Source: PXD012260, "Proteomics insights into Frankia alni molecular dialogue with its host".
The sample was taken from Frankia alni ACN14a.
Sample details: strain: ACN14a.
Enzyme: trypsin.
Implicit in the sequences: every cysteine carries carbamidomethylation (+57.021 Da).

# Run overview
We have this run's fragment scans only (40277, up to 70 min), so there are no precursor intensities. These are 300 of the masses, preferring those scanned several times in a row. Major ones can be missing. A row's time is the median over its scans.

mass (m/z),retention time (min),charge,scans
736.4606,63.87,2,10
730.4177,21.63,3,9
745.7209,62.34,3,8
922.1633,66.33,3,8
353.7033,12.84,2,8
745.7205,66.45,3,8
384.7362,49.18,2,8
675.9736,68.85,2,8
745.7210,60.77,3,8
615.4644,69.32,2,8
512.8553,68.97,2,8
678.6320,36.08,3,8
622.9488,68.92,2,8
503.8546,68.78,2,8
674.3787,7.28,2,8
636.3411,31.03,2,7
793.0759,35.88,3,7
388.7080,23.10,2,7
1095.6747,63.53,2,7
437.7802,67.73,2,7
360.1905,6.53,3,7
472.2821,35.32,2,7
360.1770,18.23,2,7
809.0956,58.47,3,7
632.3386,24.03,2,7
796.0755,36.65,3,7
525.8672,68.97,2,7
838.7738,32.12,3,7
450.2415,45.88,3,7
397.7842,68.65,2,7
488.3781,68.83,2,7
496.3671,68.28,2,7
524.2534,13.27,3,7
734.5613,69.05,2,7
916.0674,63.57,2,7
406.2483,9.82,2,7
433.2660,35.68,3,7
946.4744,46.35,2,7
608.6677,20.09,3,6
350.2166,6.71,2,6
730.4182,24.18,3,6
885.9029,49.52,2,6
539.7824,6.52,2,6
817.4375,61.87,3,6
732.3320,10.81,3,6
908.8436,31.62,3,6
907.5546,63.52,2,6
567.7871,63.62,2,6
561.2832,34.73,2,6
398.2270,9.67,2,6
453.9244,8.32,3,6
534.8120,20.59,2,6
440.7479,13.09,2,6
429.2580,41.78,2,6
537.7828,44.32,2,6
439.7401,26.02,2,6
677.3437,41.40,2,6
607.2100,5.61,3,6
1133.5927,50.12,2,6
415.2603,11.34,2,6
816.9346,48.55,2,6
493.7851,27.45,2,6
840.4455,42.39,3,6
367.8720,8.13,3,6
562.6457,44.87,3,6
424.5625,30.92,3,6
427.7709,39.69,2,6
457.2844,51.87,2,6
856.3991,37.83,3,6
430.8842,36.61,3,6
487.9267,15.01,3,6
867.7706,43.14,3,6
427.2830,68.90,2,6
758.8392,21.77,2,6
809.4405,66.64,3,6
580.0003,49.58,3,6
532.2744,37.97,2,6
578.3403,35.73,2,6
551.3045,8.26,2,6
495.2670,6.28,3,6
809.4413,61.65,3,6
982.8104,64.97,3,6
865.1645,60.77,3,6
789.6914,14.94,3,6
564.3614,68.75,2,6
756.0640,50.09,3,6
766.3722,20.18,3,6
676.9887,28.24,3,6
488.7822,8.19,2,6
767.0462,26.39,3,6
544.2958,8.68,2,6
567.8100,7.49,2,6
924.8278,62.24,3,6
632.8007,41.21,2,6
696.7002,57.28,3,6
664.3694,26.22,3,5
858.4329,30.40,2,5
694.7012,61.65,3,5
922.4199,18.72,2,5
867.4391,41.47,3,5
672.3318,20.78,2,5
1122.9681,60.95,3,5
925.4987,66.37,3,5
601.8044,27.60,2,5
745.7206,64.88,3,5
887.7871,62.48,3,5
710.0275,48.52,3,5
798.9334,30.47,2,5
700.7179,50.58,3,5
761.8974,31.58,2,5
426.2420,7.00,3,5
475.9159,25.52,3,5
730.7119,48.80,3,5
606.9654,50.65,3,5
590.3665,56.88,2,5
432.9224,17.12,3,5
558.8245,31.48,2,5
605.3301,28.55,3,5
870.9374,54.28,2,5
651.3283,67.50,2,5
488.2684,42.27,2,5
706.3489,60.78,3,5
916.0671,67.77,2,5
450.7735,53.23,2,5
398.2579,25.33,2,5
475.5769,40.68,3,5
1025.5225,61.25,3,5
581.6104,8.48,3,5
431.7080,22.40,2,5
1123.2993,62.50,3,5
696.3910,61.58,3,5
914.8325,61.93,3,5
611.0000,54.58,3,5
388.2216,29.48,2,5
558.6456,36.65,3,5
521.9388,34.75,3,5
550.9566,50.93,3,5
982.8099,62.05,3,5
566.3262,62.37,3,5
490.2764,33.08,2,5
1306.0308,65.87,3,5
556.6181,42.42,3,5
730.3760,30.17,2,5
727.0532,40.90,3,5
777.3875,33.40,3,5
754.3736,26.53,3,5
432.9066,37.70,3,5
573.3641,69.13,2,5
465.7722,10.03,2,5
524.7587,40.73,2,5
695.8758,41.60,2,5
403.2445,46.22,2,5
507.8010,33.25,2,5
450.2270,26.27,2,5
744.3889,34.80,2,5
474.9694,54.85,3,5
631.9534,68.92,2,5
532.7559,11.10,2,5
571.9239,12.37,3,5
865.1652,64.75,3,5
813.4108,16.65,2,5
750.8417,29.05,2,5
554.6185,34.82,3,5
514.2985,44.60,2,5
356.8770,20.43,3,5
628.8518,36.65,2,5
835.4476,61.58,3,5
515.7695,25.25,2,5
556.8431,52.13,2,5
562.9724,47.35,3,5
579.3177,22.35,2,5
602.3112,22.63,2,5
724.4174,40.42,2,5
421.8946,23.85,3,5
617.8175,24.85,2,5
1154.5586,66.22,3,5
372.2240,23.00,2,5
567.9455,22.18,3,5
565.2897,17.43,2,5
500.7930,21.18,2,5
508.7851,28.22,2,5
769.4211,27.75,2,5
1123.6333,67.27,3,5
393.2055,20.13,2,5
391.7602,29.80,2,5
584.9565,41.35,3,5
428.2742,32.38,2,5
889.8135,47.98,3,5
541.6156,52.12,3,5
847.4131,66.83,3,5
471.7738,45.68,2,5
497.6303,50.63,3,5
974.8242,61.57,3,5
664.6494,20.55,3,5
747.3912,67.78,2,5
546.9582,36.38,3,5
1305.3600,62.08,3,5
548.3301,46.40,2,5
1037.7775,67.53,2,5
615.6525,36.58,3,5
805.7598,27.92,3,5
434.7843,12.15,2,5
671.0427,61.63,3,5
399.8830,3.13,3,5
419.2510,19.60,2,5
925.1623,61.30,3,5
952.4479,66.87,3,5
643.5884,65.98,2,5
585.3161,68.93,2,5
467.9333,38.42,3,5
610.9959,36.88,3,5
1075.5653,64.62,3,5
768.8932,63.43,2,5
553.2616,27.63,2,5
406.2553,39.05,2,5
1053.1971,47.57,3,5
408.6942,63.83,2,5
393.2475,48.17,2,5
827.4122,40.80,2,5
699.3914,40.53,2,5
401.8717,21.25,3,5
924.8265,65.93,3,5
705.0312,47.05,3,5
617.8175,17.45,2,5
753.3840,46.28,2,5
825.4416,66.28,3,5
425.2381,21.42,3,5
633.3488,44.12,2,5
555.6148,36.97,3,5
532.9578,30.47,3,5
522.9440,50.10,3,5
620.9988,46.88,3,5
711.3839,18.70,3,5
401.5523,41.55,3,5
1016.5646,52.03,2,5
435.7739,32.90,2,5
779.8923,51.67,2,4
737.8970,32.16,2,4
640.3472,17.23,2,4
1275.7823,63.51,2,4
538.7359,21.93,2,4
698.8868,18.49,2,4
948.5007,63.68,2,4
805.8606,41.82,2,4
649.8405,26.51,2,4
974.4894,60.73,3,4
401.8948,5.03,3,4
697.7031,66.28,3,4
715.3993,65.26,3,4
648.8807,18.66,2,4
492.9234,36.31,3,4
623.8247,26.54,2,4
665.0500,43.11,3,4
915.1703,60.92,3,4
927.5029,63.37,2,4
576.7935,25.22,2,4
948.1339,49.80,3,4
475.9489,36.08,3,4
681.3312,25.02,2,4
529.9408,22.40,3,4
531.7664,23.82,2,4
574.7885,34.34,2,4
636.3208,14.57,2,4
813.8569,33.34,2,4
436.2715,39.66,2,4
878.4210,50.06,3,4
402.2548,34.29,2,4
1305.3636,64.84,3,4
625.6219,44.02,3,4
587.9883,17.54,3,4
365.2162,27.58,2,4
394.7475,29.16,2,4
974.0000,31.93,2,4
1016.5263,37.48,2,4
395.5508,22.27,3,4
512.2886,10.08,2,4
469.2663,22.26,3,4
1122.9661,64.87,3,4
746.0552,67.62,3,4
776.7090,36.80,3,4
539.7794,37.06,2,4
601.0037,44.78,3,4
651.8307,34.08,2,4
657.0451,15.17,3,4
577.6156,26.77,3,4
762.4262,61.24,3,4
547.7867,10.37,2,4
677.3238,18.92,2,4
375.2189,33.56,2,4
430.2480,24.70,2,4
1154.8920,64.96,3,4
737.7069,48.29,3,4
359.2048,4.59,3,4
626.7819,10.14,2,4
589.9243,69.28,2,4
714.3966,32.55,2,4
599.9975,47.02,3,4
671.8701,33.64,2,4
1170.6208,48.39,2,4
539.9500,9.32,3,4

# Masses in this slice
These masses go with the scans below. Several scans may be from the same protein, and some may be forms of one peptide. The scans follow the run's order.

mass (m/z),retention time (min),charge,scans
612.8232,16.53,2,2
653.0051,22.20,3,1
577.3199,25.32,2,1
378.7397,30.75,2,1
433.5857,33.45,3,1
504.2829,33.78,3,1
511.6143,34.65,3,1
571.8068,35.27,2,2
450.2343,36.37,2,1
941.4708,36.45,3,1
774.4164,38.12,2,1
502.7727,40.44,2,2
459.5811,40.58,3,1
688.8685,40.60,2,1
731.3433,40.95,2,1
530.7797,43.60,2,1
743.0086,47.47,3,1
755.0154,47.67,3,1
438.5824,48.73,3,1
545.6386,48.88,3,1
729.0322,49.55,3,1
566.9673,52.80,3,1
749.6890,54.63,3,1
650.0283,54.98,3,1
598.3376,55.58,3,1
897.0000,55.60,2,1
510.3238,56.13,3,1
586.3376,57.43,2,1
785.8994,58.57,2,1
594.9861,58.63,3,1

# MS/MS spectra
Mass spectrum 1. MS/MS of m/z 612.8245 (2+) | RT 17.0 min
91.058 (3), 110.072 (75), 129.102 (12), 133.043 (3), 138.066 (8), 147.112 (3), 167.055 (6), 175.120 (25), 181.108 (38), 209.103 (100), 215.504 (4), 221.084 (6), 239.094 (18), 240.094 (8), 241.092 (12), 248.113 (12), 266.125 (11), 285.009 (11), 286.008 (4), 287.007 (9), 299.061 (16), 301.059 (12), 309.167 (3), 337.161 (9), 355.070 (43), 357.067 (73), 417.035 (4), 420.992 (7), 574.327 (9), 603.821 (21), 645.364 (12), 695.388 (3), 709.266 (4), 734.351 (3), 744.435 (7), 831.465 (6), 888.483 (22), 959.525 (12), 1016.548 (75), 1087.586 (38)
What each peak is: 110.072 immonium H | 175.120 y1 | 181.108 a2 | 209.103 b2 | 248.113 b3-H2O | 266.125 b3 | 309.167 a4 | 337.161 b4 | 574.327 y6 | 603.821 p-H2O 2+ | 645.364 y7 | 744.435 y8 | 831.465 y9 | 888.483 y10 | 959.525 y11 | 1016.548 y12 | 1087.586 y13
Matches:
1) HAGAGSVAGAVTAR (confidence 99%)
From: Precorrin-6X reductase (cobK, Q0RNA6)

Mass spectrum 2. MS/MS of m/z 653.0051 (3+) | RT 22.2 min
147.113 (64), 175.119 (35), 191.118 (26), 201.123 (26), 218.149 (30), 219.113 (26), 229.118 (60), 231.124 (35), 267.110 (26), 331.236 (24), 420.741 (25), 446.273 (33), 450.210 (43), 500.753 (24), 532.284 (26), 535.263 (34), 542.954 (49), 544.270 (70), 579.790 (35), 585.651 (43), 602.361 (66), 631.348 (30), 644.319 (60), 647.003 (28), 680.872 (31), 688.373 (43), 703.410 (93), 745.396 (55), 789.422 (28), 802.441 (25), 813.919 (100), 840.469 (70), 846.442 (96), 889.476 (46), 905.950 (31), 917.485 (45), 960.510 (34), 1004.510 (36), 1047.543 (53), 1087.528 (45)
What each peak is: 147.113 y1 | 201.123 y2-NH3 | 218.149 y2 | 331.236 y3 | 450.210 b4-H2O | 542.954 y15 3+ | 585.651 y16 3+ | 602.361 y5 | 647.003 p-H2O 3+ | 680.872 y13 2+ | 745.396 y14 2+ | 802.441 y7 | 813.919 y15 2+ | 889.476 y8 | 905.950 b17 2+ | 960.510 y9 | 1047.543 y10
Matches:
1) SDKHEVTLSASAERDLAK (confidence 99%)
From: Cytotoxic translational repressor of toxin-antitoxin stability system (FRAAL5060, Q0RFP1)
Probable co-eluting peptide: FASCHTGVGLTR [z=2] - 175.119 y1 | 219.113 b2 | 446.273 y4 | 703.410 y7 | 840.469 y8 | 1087.528 y10

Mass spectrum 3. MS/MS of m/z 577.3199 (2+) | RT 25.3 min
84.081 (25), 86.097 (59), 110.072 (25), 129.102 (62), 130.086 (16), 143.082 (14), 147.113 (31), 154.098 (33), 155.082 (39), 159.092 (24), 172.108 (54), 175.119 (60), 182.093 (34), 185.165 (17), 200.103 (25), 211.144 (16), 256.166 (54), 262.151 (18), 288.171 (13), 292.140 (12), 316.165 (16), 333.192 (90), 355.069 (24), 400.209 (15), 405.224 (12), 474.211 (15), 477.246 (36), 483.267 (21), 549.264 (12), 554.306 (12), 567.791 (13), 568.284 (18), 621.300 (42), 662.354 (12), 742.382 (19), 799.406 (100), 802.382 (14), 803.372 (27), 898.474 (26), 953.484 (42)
What each peak is: 86.097 immonium L/I | 143.082 b2 | 175.119 y1 | 256.166 b3 | 400.209 y9 2+ | 483.267 y5 | 554.306 y6 | 742.382 y8 | 799.406 y9 | 898.474 y10
Matches:
1) AALVGSTAPGGPR (confidence 99%)
From: PD-(D/E)XK endonuclease-like domain-containing protein (FRAAL2865, Q0RLU5)

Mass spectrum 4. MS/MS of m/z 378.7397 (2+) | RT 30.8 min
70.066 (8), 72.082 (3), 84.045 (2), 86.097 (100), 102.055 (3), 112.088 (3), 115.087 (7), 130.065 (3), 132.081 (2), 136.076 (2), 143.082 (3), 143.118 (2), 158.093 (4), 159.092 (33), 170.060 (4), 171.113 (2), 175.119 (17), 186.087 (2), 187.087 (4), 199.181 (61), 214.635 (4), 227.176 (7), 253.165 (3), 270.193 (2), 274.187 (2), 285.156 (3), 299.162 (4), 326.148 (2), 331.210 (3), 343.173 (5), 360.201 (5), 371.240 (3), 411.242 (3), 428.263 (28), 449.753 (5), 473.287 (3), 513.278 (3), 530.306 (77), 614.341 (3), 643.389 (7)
What each peak is: 86.097 immonium L/I | 112.088 immonium R-NH3 | 143.118 internal-IG-CO | 158.093 y1-NH3 | 171.113 internal-IG | 175.119 y1 | 186.087 internal-NA | 199.181 a2 | 227.176 b2 | 285.156 internal-GIN | 343.173 y3-NH3 | 360.201 y3 | 473.287 y4 | 513.278 y5-NH3 | 530.306 y5 | 643.389 y6
Matches:
1) LIGINAR (confidence 99%)
From: Indole-3-glycerol phosphate synthase (trpC, Q0RFX9)

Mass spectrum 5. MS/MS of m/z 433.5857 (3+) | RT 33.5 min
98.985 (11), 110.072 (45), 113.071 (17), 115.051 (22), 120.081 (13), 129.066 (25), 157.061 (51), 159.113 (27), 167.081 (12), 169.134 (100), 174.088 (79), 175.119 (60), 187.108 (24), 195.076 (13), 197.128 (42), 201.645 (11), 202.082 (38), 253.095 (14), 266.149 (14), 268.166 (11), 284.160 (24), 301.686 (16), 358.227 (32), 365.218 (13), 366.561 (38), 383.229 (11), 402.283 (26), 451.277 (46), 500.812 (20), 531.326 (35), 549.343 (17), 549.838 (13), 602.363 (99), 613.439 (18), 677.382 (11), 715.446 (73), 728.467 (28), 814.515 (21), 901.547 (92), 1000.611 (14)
What each peak is: 159.113 internal-VS-CO | 169.134 internal-PV-CO | 174.088 a2 | 175.119 y1 | 187.108 internal-VS | 197.128 internal-PV | 201.645 y3 2+ | 202.082 b2 | 266.149 internal-SPV-H2O | 284.160 internal-SPV | 301.686 y5 2+ | 358.227 y6 2+ | 366.561 y10 3+ | 383.229 internal-PVSV | 402.283 y3 | 451.277 y8 2+ | 500.812 y9 2+ | 531.326 y4 | 549.343 y10 2+ | 602.363 y5 | 715.446 y6 | 814.515 y7 | 901.547 y8 | 1000.611 y9
Matches:
1) NSPVSVIAEVKR (confidence 99%)
From: Indole-3-glycerol phosphate synthase (trpC, Q0RFX9)

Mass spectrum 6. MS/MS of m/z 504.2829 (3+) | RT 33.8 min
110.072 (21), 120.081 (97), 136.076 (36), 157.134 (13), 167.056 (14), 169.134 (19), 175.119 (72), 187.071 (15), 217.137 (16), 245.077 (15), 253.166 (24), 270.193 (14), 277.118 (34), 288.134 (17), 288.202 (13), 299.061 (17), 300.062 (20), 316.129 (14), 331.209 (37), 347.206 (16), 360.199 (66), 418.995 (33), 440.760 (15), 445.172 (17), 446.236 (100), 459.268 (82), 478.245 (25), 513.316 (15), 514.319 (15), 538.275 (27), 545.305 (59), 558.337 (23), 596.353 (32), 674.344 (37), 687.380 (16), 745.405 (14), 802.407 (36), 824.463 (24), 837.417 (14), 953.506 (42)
What each peak is: 175.119 y1 | 253.166 b2-NH3 | 270.193 b2 | 360.199 y3 | 459.268 y4 | 558.337 y5 | 596.353 b5 | 687.380 y6 | 802.407 y7 | 824.463 b7 | 953.506 b8
Matches:
1) LRPQTLDEVVGQR (confidence 99%)
From: Polynucleotide enzyme with nucleotide triphosphate hydrolase domain (FRAAL5255, Q0RF62)

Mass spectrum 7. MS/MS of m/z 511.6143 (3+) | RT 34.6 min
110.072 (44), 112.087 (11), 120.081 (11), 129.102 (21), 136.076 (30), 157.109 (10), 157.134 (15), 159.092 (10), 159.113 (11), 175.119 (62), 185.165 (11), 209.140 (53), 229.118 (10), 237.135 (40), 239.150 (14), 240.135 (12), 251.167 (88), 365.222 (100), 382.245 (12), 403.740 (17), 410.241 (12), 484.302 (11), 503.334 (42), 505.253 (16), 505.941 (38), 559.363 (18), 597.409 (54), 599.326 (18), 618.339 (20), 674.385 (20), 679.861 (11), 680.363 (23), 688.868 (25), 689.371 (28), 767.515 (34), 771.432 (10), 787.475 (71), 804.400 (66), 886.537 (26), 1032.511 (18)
What each peak is: 112.087 immonium R-NH3 | 120.081 immonium F | 157.109 y1-H2O | 175.119 y1 | 229.118 internal-DL | 251.167 y4 2+ | 365.222 y6 2+ | 484.302 y4-NH3 | 505.253 b5 | 505.941 p-NH3 3+ | 599.326 y5-NH3 | 618.339 b6 | 679.861 b13 2+ | 688.868 y13 2+ | 689.371 b7 | 804.400 b8 | 1032.511 b10
Matches:
1) RFGGSLADLDAVRR (confidence 99%)
From: Indole-3-glycerol phosphate synthase (trpC, Q0RFX9)

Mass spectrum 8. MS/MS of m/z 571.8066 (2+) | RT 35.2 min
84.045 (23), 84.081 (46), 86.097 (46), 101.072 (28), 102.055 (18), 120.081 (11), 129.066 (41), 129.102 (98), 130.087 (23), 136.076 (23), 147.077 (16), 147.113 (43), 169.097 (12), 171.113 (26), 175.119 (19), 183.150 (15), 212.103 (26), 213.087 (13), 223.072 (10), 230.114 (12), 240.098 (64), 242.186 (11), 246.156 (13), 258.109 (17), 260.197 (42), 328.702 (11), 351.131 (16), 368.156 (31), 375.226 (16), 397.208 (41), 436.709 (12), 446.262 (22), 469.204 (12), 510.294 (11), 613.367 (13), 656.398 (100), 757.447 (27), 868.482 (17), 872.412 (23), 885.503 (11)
What each peak is: 84.045 immonium E-H2O | 84.081 immonium K-NH3 | 86.097 immonium L/I | 101.072 immonium Q | 102.055 a1 | 129.102 y1-H2O | 130.087 y1-NH3 | 147.113 y1 | 230.114 a2 | 240.098 b2-H2O | 242.186 y2-H2O | 258.109 b2 | 260.197 y2 | 328.702 y6 2+ | 368.156 b3-H2O | 375.226 y3 | 397.208 internal-PLAD | 446.262 y4 | 469.204 b4-H2O | 510.294 internal-PLADL | 656.398 y6 | 757.447 y7 | 868.482 y8-NH3 | 885.503 y8
Matches:
1) EQQTPLADLK (confidence 99%)
From: Indole-3-glycerol phosphate synthase (trpC, Q0RFX9)

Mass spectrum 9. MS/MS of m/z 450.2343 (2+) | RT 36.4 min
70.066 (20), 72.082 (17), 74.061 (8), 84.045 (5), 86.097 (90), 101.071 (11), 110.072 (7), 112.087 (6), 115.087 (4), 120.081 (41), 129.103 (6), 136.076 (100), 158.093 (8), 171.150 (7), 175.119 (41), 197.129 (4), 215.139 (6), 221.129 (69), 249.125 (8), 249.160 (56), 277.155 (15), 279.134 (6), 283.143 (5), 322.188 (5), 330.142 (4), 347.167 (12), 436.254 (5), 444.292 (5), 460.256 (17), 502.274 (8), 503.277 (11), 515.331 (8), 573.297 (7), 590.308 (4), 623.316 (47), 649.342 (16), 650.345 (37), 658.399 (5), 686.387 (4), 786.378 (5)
What each peak is: 86.097 immonium L/I | 112.087 immonium R-NH3 | 136.076 immonium Y | 158.093 y1-NH3 | 175.119 y1 | 249.160 a2 | 277.155 b2 | 330.142 y3-NH3 | 347.167 y3 | 460.256 y4 | 623.316 y5 | 786.378 y6
Matches:
1) LYYLGDR (confidence 99%)
From: PD-(D/E)XK endonuclease-like domain-containing protein (FRAAL2865, Q0RLU5)

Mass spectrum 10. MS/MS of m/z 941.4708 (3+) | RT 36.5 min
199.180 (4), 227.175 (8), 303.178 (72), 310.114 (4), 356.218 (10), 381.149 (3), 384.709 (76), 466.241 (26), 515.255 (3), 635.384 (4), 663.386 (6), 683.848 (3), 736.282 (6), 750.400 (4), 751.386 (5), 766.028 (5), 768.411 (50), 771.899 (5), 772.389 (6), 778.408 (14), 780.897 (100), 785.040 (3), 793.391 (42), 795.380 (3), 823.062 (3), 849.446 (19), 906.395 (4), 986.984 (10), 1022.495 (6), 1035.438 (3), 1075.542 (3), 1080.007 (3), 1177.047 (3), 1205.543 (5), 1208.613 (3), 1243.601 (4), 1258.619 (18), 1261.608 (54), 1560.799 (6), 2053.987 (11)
What each peak is: none
Matches: no peptide assigned

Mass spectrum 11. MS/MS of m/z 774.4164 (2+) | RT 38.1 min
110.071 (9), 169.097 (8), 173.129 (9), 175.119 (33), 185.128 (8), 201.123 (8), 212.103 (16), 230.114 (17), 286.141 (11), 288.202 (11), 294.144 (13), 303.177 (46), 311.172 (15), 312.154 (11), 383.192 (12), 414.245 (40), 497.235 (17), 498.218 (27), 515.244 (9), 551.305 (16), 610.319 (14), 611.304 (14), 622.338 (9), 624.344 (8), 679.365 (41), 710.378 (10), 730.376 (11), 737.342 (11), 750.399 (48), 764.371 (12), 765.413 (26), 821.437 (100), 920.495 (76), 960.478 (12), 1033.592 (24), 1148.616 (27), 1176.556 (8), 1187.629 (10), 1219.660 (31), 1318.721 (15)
What each peak is: 110.071 immonium H | 169.097 internal-PA | 173.129 internal-TV-CO | 175.119 y1 | 201.123 internal-TV | 212.103 b2-H2O | 230.114 b2 | 286.141 internal-VAD | 311.172 b3-H2O | 312.154 b3-NH3 | 383.192 b4-NH3 | 414.245 y4 | 497.235 b5-H2O | 498.218 b5-NH3 | 515.244 b5 | 551.305 y5 | 611.304 b6-NH3 | 622.338 y6 | 679.365 y7 | 710.378 y15 2+ | 750.399 y8 | 765.413 p-H2O 2+ | 821.437 y9 | 920.495 y10 | 1033.592 y11 | 1148.616 y12 | 1219.660 y13 | 1318.721 y14
Matches:
1) QTVADLVAAGAHPAAR (confidence 99%)
From: Indole-3-glycerol phosphate synthase (trpC, Q0RFX9)

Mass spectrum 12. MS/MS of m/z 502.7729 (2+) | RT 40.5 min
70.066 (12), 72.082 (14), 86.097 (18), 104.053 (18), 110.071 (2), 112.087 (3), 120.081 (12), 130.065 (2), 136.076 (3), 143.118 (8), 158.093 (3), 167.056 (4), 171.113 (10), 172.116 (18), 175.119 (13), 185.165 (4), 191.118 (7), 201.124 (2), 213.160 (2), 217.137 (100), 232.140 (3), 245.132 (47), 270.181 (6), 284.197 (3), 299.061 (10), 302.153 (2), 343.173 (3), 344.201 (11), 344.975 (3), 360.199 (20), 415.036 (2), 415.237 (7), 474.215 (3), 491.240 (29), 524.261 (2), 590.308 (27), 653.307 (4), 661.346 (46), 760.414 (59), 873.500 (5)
What each peak is: none
Matches: no reliable match

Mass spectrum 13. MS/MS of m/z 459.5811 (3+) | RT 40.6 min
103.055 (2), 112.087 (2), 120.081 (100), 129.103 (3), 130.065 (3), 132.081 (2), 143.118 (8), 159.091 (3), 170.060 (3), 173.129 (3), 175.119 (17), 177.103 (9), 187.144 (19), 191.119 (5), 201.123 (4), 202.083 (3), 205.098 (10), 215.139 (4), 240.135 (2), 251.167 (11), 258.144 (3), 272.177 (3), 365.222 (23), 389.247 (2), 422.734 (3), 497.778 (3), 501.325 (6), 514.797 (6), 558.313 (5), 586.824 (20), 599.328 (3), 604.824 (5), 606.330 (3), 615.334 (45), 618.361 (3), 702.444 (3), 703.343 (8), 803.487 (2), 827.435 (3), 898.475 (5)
Relative to scan 7, the neutral mass is about 156.10 Da lighter. Recurring here: that scan's y1, y4 2+ and y6 2+.
What each peak is: 112.087 immonium R-NH3 | 120.081 immonium F | 173.129 internal-SL-CO | 175.119 y1 | 177.103 a2 | 201.123 internal-SL | 202.083 internal-GGS | 205.098 b2 | 240.135 internal-GSL-H2O | 251.167 y4 2+ | 258.144 internal-GSL | 365.222 y6 2+ | 422.734 y7 2+ | 501.325 y4 | 514.797 y9 2+ | 558.313 y10 2+ | 586.824 y11 2+ | 599.328 y5-NH3 | 606.330 y12-H2O 2+ | 615.334 y12 2+ | 827.435 y7-NH3 | 898.475 y8-NH3
Matches:
1) FGGSLADLDAVRR (confidence 99%)
From: Indole-3-glycerol phosphate synthase (trpC, Q0RFX9)

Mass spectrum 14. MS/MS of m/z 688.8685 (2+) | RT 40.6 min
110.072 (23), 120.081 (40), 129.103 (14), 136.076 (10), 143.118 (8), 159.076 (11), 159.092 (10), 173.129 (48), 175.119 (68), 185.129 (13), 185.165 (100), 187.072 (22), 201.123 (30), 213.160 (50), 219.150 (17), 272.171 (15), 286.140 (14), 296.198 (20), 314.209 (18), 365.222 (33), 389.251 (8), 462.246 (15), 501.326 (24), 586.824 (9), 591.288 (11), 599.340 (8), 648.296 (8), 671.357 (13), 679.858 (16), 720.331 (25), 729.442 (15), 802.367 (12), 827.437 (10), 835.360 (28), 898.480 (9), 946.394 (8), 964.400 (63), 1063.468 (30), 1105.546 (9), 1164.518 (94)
Same neutral mass as scan 13, in a different charge state and at about the same time. The peaks in common include that scan's y1, y4, y6 2+ and y11 2+.
What each peak is: 120.081 immonium F | 175.119 y1 | 286.140 internal-DAV | 365.222 y6 2+ | 501.326 y4 | 586.824 y11 2+ | 648.296 b7 | 679.858 p-H2O 2+ | 729.442 y6 | 827.437 y7-NH3 | 898.480 y8-NH3
Matches:
1) FGGSLADLDAVRR (confidence 90%)
From: Indole-3-glycerol phosphate synthase (trpC, Q0RFX9)
Probable co-eluting peptide: IVTVEDEEWTR [z=2] - 213.160 b2 | 314.209 b3 | 462.246 y3 | 591.288 y4 | 720.331 y5 | 835.360 y6 | 964.400 y7 | 1063.468 y8 | 1164.518 y9

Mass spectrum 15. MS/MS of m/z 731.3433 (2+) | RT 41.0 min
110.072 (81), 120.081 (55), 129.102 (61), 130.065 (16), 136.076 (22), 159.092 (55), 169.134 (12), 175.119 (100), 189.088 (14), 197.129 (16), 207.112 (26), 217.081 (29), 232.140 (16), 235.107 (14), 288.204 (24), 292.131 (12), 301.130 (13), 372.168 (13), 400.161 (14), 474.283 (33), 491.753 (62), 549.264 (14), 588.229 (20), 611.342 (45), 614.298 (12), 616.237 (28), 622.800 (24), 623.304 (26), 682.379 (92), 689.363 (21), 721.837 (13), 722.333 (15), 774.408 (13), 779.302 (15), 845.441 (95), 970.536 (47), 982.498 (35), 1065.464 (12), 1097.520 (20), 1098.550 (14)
What each peak is: none
Matches: none found
A peptide near this m/z would explain some peaks: TDFDHYAHWLR [z=2] - 175.119 y1 | 217.081 b2 | 288.204 y2 | 474.283 y3 | 611.342 y4 | 616.237 b5 | 682.379 y5 | 779.302 b6 | 845.441 y6 | 982.498 y7 | 1097.520 y8

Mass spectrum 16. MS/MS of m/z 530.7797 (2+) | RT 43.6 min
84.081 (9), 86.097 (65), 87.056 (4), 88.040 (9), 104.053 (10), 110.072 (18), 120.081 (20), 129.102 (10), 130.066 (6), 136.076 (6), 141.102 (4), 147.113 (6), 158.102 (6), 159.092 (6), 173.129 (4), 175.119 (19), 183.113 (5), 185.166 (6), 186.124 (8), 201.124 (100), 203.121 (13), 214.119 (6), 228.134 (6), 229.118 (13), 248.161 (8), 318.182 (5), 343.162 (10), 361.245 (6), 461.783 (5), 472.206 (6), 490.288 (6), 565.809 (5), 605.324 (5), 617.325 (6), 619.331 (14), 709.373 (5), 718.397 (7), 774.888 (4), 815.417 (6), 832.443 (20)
What each peak is: 84.081 immonium K-NH3 | 86.097 immonium L/I | 87.056 immonium N | 88.040 a1 | 129.102 y1-H2O | 147.113 y1 | 186.124 internal-NV-CO | 201.124 a2 | 214.119 internal-NV | 228.134 internal-IN | 229.118 b2 | 248.161 y2 | 343.162 b3 | 361.245 y3 | 472.206 internal-NVEE | 490.288 y4 | 619.331 y5 | 718.397 y6 | 815.417 y7-NH3 | 832.443 y7
Matches:
1) DINVEELTK (confidence 99%)
From: Protein often found in Actinomycetes clustered with signal peptidase and/or RNaseHII (FRAAL5786, Q0RDP8)

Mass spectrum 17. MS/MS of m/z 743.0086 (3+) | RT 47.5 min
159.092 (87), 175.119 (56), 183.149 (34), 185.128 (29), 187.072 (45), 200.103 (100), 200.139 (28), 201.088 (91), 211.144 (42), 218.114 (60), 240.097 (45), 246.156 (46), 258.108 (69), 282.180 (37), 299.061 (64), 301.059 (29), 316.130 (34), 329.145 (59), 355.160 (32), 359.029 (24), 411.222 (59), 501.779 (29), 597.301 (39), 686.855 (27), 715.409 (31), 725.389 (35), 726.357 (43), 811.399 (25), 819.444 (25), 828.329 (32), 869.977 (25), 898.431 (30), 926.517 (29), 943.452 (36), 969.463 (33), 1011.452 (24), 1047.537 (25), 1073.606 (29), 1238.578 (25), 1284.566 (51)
What each peak is: none
Matches: no confident match

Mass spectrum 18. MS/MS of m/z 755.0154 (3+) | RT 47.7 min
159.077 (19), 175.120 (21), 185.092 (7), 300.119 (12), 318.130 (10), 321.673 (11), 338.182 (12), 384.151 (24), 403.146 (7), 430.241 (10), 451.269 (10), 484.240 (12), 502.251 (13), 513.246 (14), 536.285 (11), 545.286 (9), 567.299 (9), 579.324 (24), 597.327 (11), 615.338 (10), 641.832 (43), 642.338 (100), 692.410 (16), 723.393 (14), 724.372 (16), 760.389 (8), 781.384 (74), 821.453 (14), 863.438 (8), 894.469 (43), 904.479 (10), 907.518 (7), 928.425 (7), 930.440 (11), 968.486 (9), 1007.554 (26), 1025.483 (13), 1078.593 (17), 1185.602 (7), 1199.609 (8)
What each peak is: 159.077 b2 | 175.120 y1 | 338.182 y2 | 403.146 b4 | 451.269 y3 | 579.324 y4 | 692.410 y5 | 821.453 y6 | 968.486 y7
Matches:
1) SAEDLEKYETEM[+15.9949]ELQLYR (confidence 90%)
From: Protein often found in Actinomycetes clustered with signal peptidase and/or RNaseHII (FRAAL5786, Q0RDP8)

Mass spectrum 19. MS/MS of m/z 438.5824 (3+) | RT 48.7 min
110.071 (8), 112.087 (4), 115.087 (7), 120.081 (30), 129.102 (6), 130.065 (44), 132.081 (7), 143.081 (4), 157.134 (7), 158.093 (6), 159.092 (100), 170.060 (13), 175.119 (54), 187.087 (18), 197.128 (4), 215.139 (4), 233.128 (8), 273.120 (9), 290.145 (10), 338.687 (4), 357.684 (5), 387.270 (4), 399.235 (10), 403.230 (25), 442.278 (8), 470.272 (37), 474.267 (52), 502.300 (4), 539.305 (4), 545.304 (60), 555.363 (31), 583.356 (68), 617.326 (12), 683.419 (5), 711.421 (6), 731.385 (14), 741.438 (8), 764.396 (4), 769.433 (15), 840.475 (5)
What each peak is: 112.087 immonium R-NH3 | 115.087 internal-AA-CO | 143.081 internal-AA | 158.093 y1-NH3 | 159.092 immonium W | 175.119 y1 | 273.120 y2-NH3 | 290.145 y2 | 357.684 y6-NH3 2+ | 399.235 b3 | 403.230 y3 | 442.278 a4 | 470.272 b4 | 474.267 y4 | 545.304 y5 | 555.363 a5 | 583.356 b5 | 731.385 y6 | 741.438 a6 | 769.433 b6 | 840.475 b7
Matches:
1) RIEALWAAIDR (confidence 99%)
From: PD-(D/E)XK endonuclease-like domain-containing protein (FRAAL2865, Q0RLU5)

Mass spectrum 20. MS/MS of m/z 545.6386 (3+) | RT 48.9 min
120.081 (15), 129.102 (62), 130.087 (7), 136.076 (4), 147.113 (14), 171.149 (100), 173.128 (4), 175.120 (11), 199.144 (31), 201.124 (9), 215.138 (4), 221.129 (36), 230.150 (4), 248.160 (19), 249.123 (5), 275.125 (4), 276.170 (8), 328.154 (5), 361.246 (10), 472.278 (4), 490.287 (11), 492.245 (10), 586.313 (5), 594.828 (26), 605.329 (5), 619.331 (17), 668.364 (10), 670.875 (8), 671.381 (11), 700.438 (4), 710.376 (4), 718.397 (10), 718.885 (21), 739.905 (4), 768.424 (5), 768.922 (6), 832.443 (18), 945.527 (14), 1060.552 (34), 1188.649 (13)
Against scan 16, the neutral mass is about 574.35 Da heavier. The peaks in common include scan 16's y1, y2, y3, y4, y5, y6 and y7.
What each peak is: 120.081 immonium F | 129.102 y1-H2O | 130.087 y1-NH3 | 147.113 y1 | 171.149 a2 | 173.128 internal-VT-CO | 199.144 b2 | 201.124 internal-VT | 215.138 internal-LT | 221.129 internal-TF-CO | 230.150 y2-H2O | 248.160 y2 | 249.123 internal-TF | 276.170 internal-FK | 361.246 y3 | 472.278 y4-H2O | 490.287 y4 | 492.245 internal-TFKD | 586.313 y10-NH3 2+ | 594.828 y10 2+ | 619.331 y5 | 668.364 y11 2+ | 710.376 y12-NH3 2+ | 718.397 y6 | 718.885 y12 2+ | 768.424 y13 2+ | 768.922 y13 2+ 13C | 832.443 y7 | 945.527 y8 | 1060.552 y9 | 1188.649 y10
Matches:
1) VVTFKDINVEELTK (confidence 99%)
From: Protein often found in Actinomycetes clustered with signal peptidase and/or RNaseHII (FRAAL5786, Q0RDP8)

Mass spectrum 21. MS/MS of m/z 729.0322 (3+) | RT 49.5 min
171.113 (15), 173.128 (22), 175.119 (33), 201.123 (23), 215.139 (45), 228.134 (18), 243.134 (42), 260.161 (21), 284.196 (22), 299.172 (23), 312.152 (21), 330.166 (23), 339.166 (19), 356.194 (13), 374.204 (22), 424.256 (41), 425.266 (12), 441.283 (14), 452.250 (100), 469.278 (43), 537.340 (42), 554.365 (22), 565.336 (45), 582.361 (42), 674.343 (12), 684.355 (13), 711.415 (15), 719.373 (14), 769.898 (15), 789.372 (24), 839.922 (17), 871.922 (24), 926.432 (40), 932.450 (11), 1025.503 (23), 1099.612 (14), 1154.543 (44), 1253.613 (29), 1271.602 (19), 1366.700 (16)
What each peak is: 175.119 y1 | 215.139 a2 | 243.134 b2 | 284.196 internal-ALV | 312.152 b3-H2O | 330.166 b3 | 674.343 y6 | 684.355 b7-CH4SO | 719.373 y13 2+ | 769.898 y14 2+ | 789.372 y7 | 839.922 y16-CH4SO 2+ | 871.922 y16 2+ | 926.432 y8 | 1025.503 y9 | 1154.543 y10 | 1253.613 y11 | 1366.700 y12
Matches:
1) IESLGM[+15.9949]TALVEVHDEAELGR (confidence 99%)
From: Indole-3-glycerol phosphate synthase (trpC, Q0RFX9)

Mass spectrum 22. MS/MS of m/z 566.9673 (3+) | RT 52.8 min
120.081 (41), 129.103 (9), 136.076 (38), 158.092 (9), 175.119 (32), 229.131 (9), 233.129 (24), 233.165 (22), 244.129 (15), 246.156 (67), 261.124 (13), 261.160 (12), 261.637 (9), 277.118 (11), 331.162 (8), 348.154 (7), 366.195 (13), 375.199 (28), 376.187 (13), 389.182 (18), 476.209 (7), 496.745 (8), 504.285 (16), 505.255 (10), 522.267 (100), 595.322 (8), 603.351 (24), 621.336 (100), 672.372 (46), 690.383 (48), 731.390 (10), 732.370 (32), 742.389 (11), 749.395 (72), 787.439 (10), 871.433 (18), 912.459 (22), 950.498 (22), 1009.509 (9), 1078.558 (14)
What each peak is: 120.081 immonium F | 136.076 immonium Y | 158.092 y1-NH3 | 175.119 y1 | 229.131 y2-NH3 | 233.129 internal-PY-CO | 233.165 internal-FI-CO | 244.129 b2 | 246.156 y2 | 261.124 internal-PY | 261.160 internal-FI | 261.637 y4 2+ | 277.118 internal-FE | 348.154 internal-SPY | 366.195 y6-H2O 2+ | 375.199 y3 | 376.187 internal-DFI | 389.182 internal-PYQ | 496.745 y8-NH3 2+ | 504.285 b4 | 505.255 y8 2+ | 522.267 y4 | 603.351 b5 | 621.336 y5 | 672.372 b6-H2O | 690.383 b6 | 731.390 y6-H2O | 732.370 y6-NH3 | 749.395 y6 | 787.439 b7 | 912.459 y7 | 950.498 b8 | 1009.509 y8 | 1078.558 b9
Matches:
1) KDFIVSPYQVFEAR (confidence 99%)
From: Indole-3-glycerol phosphate synthase (trpC, Q0RFX9)

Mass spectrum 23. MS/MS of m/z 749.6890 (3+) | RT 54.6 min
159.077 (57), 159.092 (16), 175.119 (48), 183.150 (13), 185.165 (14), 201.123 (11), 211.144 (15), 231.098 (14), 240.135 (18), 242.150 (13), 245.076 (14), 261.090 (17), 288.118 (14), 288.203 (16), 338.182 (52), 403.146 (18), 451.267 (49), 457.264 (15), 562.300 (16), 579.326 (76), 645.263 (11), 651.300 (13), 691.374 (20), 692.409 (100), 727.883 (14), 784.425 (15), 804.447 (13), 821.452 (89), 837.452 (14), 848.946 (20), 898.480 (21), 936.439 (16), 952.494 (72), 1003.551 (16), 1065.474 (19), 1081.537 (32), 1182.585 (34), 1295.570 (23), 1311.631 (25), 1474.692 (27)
Compared with scan 18, the neutral mass is about 15.98 Da lighter. The peaks in common include scan 18's b2, b4, y1, y2, y3, y4, y5 and y6. Shifted by that mass: scan 18's y7 to 952.494.
What each peak is: 159.077 b2 | 175.119 y1 | 231.098 internal-ET | 242.150 internal-LQ | 245.076 internal-ED | 261.090 internal-EM | 288.118 b3 | 338.182 y2 | 403.146 b4 | 451.267 y3 | 562.300 y4-NH3 | 579.326 y4 | 692.409 y5 | 821.452 y6 | 936.439 b8 | 952.494 y7 | 1065.474 b9 | 1081.537 y8 | 1182.585 y9 | 1295.570 b11 | 1311.631 y10 | 1474.692 y11
Matches:
1) SAEDLEKYETEMELQLYR (confidence 99%)
From: Protein often found in Actinomycetes clustered with signal peptidase and/or RNaseHII (FRAAL5786, Q0RDP8)

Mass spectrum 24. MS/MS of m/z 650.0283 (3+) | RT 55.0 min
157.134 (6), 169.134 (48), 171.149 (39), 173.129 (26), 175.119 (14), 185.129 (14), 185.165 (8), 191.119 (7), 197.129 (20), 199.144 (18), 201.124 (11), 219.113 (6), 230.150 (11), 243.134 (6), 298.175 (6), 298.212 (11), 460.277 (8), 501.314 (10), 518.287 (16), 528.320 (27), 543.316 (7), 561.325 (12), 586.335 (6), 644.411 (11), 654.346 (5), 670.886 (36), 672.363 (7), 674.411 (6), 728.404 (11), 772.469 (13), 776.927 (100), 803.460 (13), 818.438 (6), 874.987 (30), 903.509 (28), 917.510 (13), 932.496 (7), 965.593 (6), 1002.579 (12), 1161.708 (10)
Relative to scan 20, the neutral mass is about 313.17 Da heavier. The peaks in common include scan 20's b2. Shifted by that mass: that scan's y1 to 460.277 (y4 here), y2 to 561.325 (y5 here), y3 to 674.411 (y6 here), y5 to 932.496 (y8 here).
What each peak is: 171.149 a2 | 199.144 b2 | 243.134 y2-H2O | 460.277 y4 | 543.316 y5-H2O | 561.325 y5 | 674.411 y6 | 803.460 b7 | 917.510 b8 | 932.496 y8
Matches:
1) VVTFKDINVEELTKAEL (confidence 90%)
From: Protein often found in Actinomycetes clustered with signal peptidase and/or RNaseHII (FRAAL5786, Q0RDP8)

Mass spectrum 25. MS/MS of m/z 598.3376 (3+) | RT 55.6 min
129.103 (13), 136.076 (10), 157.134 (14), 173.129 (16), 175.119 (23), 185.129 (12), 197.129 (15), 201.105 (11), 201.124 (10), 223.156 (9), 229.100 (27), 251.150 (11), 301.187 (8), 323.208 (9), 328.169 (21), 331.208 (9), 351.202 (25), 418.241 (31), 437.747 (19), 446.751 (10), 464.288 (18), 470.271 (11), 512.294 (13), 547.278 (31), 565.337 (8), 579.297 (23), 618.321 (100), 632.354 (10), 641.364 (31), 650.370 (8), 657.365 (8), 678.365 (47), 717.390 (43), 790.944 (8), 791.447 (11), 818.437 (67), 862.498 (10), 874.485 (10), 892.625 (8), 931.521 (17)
What each peak is: 157.134 a2 | 173.129 internal-TV-CO | 175.119 y1 | 185.129 b2 | 197.129 internal-VP | 201.105 internal-PM-CO | 201.124 internal-TV | 229.100 internal-PM | 328.169 internal-PMV | 331.208 y3 | 351.202 internal-VPPG | 418.241 y4 | 464.288 internal-PPGVI | 512.294 b5 | 565.337 internal-PPGVIT | 579.297 internal-PMVPPG | 618.321 y6 | 632.354 y13-H2O 2+ | 641.364 y13 2+ | 717.390 y7 | 818.437 y8 | 931.521 y9
Matches:
1) LAPMVPPGVITVAESGVR (confidence 99%)
From: Indole-3-glycerol phosphate synthase (trpC, Q0RFX9)

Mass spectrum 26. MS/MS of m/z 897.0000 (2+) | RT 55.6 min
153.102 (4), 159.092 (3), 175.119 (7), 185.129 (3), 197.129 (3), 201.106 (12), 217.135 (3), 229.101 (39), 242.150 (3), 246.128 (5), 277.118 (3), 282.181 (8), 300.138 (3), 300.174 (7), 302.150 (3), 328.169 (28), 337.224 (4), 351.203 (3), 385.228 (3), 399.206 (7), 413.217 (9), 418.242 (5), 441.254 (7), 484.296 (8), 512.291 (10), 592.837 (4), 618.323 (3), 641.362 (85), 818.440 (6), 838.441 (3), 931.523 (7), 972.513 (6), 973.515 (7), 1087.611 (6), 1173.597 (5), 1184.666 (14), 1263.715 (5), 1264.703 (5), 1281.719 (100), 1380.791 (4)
The same neutral mass as scan 25, in a different charge state and at about the same time. The peaks in common include that scan's b2, b5, y1, y4, y6, y8, y9 and y13 2+.
What each peak is: 175.119 y1 | 185.129 b2 | 197.129 internal-VP | 201.106 internal-PM-CO | 229.101 internal-PM | 282.181 b3 | 300.138 internal-APM | 328.169 internal-PMV | 351.203 internal-VPPG | 399.206 internal-APMV | 418.242 y4 | 484.296 a5 | 512.291 b5 | 592.837 y12 2+ | 618.323 y6 | 641.362 y13 2+ | 818.440 y8 | 931.523 y9 | 1087.611 y11 | 1184.666 y12 | 1263.715 y13-H2O | 1264.703 y13-NH3 | 1281.719 y13 | 1380.791 y14
Matches:
1) LAPMVPPGVITVAESGVR (confidence 99%)
From: Indole-3-glycerol phosphate synthase (trpC, Q0RFX9)

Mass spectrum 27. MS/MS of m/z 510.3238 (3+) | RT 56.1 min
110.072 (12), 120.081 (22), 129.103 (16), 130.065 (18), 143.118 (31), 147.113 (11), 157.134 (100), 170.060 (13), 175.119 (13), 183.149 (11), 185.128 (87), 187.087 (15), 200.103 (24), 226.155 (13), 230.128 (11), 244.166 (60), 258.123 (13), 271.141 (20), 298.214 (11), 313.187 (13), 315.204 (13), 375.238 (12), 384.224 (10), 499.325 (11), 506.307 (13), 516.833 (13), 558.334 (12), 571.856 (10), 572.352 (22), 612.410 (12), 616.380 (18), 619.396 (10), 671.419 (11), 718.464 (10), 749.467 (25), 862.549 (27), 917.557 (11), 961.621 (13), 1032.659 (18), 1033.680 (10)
What each peak is: 110.072 immonium H | 129.103 y1-H2O | 147.113 y1 | 157.134 a2 | 185.128 b2 | 200.103 internal-AQ | 226.155 y2-H2O | 244.166 y2 | 271.141 internal-AQA | 298.214 b3 | 313.187 internal-LAQ | 315.204 y3 | 375.238 y7 2+ | 384.224 internal-ALAQ | 499.325 y5 | 516.833 y10 2+ | 572.352 y11-NH3 2+ | 612.410 y6 | 616.380 y12 2+ | 749.467 y7 | 862.549 y8 | 917.557 b9 | 961.621 y9 | 1032.659 y10
Matches:
1) LALAQAVIHLALAPK (confidence 99%)
From: Polynucleotide enzyme with nucleotide triphosphate hydrolase domain (FRAAL5255, Q0RF62)

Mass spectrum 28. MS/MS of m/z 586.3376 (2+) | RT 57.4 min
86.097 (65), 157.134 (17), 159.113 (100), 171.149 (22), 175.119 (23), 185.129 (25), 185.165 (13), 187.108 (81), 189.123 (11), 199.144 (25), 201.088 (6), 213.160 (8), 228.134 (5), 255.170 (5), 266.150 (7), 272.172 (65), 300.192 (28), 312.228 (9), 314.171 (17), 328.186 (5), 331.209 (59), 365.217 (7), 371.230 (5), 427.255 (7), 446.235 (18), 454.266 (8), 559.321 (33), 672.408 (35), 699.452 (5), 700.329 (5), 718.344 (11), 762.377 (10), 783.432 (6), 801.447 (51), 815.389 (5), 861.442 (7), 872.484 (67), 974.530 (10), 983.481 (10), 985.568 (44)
What each peak is: 86.097 immonium L/I | 157.134 internal-LA-CO | 159.113 a2 | 175.119 y1 | 185.129 internal-LA | 185.165 internal-VL-CO | 187.108 b2 | 201.088 internal-AE | 213.160 internal-VL | 300.192 b3 | 314.171 internal-LAE | 331.209 y3 | 371.230 b4 | 427.255 internal-LAEI | 446.235 y4 | 559.321 y5 | 672.408 y6 | 783.432 y7-H2O | 801.447 y7 | 872.484 y8 | 985.568 y9
Matches:
1) SVLAEILDGVR (confidence 99%)
From: Indole-3-glycerol phosphate synthase (trpC, Q0RFX9)
Probable co-eluting peptide: VVLVDIFDPR [z=2] - 199.144 b2 | 272.172 y2 | 312.228 b3 | 762.377 y6 | 861.442 y7 | 974.530 y8

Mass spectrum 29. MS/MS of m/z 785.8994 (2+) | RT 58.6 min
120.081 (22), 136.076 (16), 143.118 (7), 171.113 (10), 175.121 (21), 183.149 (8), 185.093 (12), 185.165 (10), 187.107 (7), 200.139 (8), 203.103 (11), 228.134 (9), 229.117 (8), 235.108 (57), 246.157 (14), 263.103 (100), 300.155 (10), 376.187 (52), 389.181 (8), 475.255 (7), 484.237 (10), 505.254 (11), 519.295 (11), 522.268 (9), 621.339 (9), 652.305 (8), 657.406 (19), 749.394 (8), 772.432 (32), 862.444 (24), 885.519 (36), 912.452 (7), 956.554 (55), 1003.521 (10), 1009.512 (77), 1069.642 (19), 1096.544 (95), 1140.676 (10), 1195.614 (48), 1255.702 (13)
Relative to scan 22, this peptide measures about 128.10 Da lighter. The peaks in common include scan 22's y1, y2, y4, y5, y6, y7 and y8. Shifted by that mass: scan 22's b4 to 376.187 (b3 here), b5 to 475.255 (b4 here).
What each peak is: 120.081 immonium F | 136.076 immonium Y | 175.121 y1 | 185.093 internal-SP | 187.107 internal-VS | 200.139 internal-QV-CO | 228.134 internal-QV | 235.108 a2 | 246.157 y2 | 263.103 b2 | 376.187 b3 | 389.181 internal-PYQ | 475.255 b4 | 522.268 y4 | 621.339 y5 | 749.394 y6 | 912.452 y7 | 1009.512 y8 | 1096.544 y9 | 1195.614 y10
Matches:
1) DFIVSPYQVFEAR (confidence 99%)
From: Indole-3-glycerol phosphate synthase (trpC, Q0RFX9)

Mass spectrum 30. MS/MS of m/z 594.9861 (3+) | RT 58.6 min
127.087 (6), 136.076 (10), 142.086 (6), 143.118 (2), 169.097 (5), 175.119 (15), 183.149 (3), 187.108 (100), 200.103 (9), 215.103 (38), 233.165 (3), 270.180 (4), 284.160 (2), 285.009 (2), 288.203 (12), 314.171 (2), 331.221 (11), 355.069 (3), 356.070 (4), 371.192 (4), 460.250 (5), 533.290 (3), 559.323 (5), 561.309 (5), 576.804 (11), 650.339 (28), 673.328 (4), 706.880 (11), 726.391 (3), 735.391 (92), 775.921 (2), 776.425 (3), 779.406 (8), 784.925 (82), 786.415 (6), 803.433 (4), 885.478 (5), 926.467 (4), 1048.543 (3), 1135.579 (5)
What each peak is: 136.076 immonium Y | 175.119 y1 | 187.108 a2 | 215.103 b2 | 270.180 internal-VGL | 314.171 b3 | 331.221 y2 | 371.192 b4 | 533.290 y8 2+ | 561.309 y4 | 576.804 y9 2+ | 650.339 y10 2+ | 673.328 y5-NH3 | 706.880 y11 2+ | 726.391 y12-H2O 2+ | 735.391 y12 2+ | 775.921 y13-H2O 2+ | 776.425 y13-H2O 2+ 13C | 784.925 y13 2+ | 786.415 y6-NH3 | 803.433 y6 | 885.478 y7-NH3 | 1048.543 y8-NH3 | 1135.579 y9-NH3
Matches:
1) DVVGLFSYVIETERR (confidence 99%)
From: Protein often found in Actinomycetes clustered with signal peptidase and/or RNaseHII (FRAAL5786, Q0RDP8)
Probable co-eluting peptide: AQVPLSEMFGYVGDLR [z=3] - 200.103 b2 | 288.203 y2 | 460.250 y4 | 559.323 y5 | 779.406 y7 | 926.467 y8

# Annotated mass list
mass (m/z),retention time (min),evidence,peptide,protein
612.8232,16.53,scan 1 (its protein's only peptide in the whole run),HAGAGSVAGAVTAR,cobK (rests on one peptide)
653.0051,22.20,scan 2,SDKHEVTLSASAERDLAK,Cytotoxic translational repressor of toxin-antitoxin stability system (Q0RFP1)
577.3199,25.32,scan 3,AALVGSTAPGGPR,PD-(D/E)XK endonuclease-like domain-containing protein (Q0RLU5)
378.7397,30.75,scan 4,LIGINAR,trpC
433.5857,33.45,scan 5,NSPVSVIAEVKR,trpC
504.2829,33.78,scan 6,LRPQTLDEVVGQR,Polynucleotide enzyme with nucleotide triphosphate hydrolase domain (Q0RF62)
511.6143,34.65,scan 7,RFGGSLADLDAVRR,trpC
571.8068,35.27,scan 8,EQQTPLADLK,trpC
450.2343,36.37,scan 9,LYYLGDR,PD-(D/E)XK endonuclease-like domain-containing protein (Q0RLU5)
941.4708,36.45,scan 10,unlabelled,-
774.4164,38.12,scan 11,QTVADLVAAGAHPAAR,trpC
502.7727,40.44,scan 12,unlabelled,-
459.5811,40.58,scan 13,FGGSLADLDAVRR,trpC
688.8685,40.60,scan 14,FGGSLADLDAVRR,trpC
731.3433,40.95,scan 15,unlabelled,-
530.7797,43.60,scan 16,DINVEELTK,Protein often found in Actinomycetes clustered with signal peptidase and/or RNaseHII (Q0RDP8)
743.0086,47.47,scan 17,unlabelled,-
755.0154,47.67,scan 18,SAEDLEKYETEM[+15.9949]ELQLYR,Protein often found in Actinomycetes clustered with signal peptidase and/or RNaseHII (Q0RDP8)
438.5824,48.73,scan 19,RIEALWAAIDR,PD-(D/E)XK endonuclease-like domain-containing protein (Q0RLU5)
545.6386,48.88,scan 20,VVTFKDINVEELTK,Protein often found in Actinomycetes clustered with signal peptidase and/or RNaseHII (Q0RDP8)
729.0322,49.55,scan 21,IESLGM[+15.9949]TALVEVHDEAELGR,trpC
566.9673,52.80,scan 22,KDFIVSPYQVFEAR,trpC
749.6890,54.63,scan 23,SAEDLEKYETEMELQLYR,Protein often found in Actinomycetes clustered with signal peptidase and/or RNaseHII (Q0RDP8)
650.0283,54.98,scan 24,VVTFKDINVEELTKAEL,Protein often found in Actinomycetes clustered with signal peptidase and/or RNaseHII (Q0RDP8)
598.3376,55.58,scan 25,LAPMVPPGVITVAESGVR,trpC
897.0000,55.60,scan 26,LAPMVPPGVITVAESGVR,trpC
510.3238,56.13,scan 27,LALAQAVIHLALAPK,Polynucleotide enzyme with nucleotide triphosphate hydrolase domain (Q0RF62)
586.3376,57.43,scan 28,SVLAEILDGVR,trpC
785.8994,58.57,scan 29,DFIVSPYQVFEAR,trpC
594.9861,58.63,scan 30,DVVGLFSYVIETERR,Protein often found in Actinomycetes clustered with signal peptidase and/or RNaseHII (Q0RDP8)

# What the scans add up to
- Scans 3, 9 and 19: 3 peptides of PD-(D/E)XK endonuclease-like domain-containing protein (FRAAL2865, Q0RLU5). These scans cover residues 29-41, 239-245 and 263-273 of its 328 residues.
- Scans 4, 5, 7, 8, 11, 13, 14, 21, 22, 25, 26, 28 and 29: 11 peptides of Indole-3-glycerol phosphate synthase (trpC, Q0RFX9). These scans cover residues 2-12, 19-28, 46-57, 94-107, 116-129, 155-174, 182-188, 203-220 and 249-264 of its 267 residues.
- Scans 6 and 27: 2 peptides of Polynucleotide enzyme with nucleotide triphosphate hydrolase domain (FRAAL5255, Q0RF62). These scans cover residues 64-76 and 410-424 of its 534 residues.
- Scans 16, 18, 20, 23, 24 and 30: 5 peptides of Protein often found in Actinomycetes clustered with signal peptidase and/or RNaseHII (FRAAL5786, Q0RDP8). These scans cover residues 2-19, 23-37 and 82-98 of its 98 residues.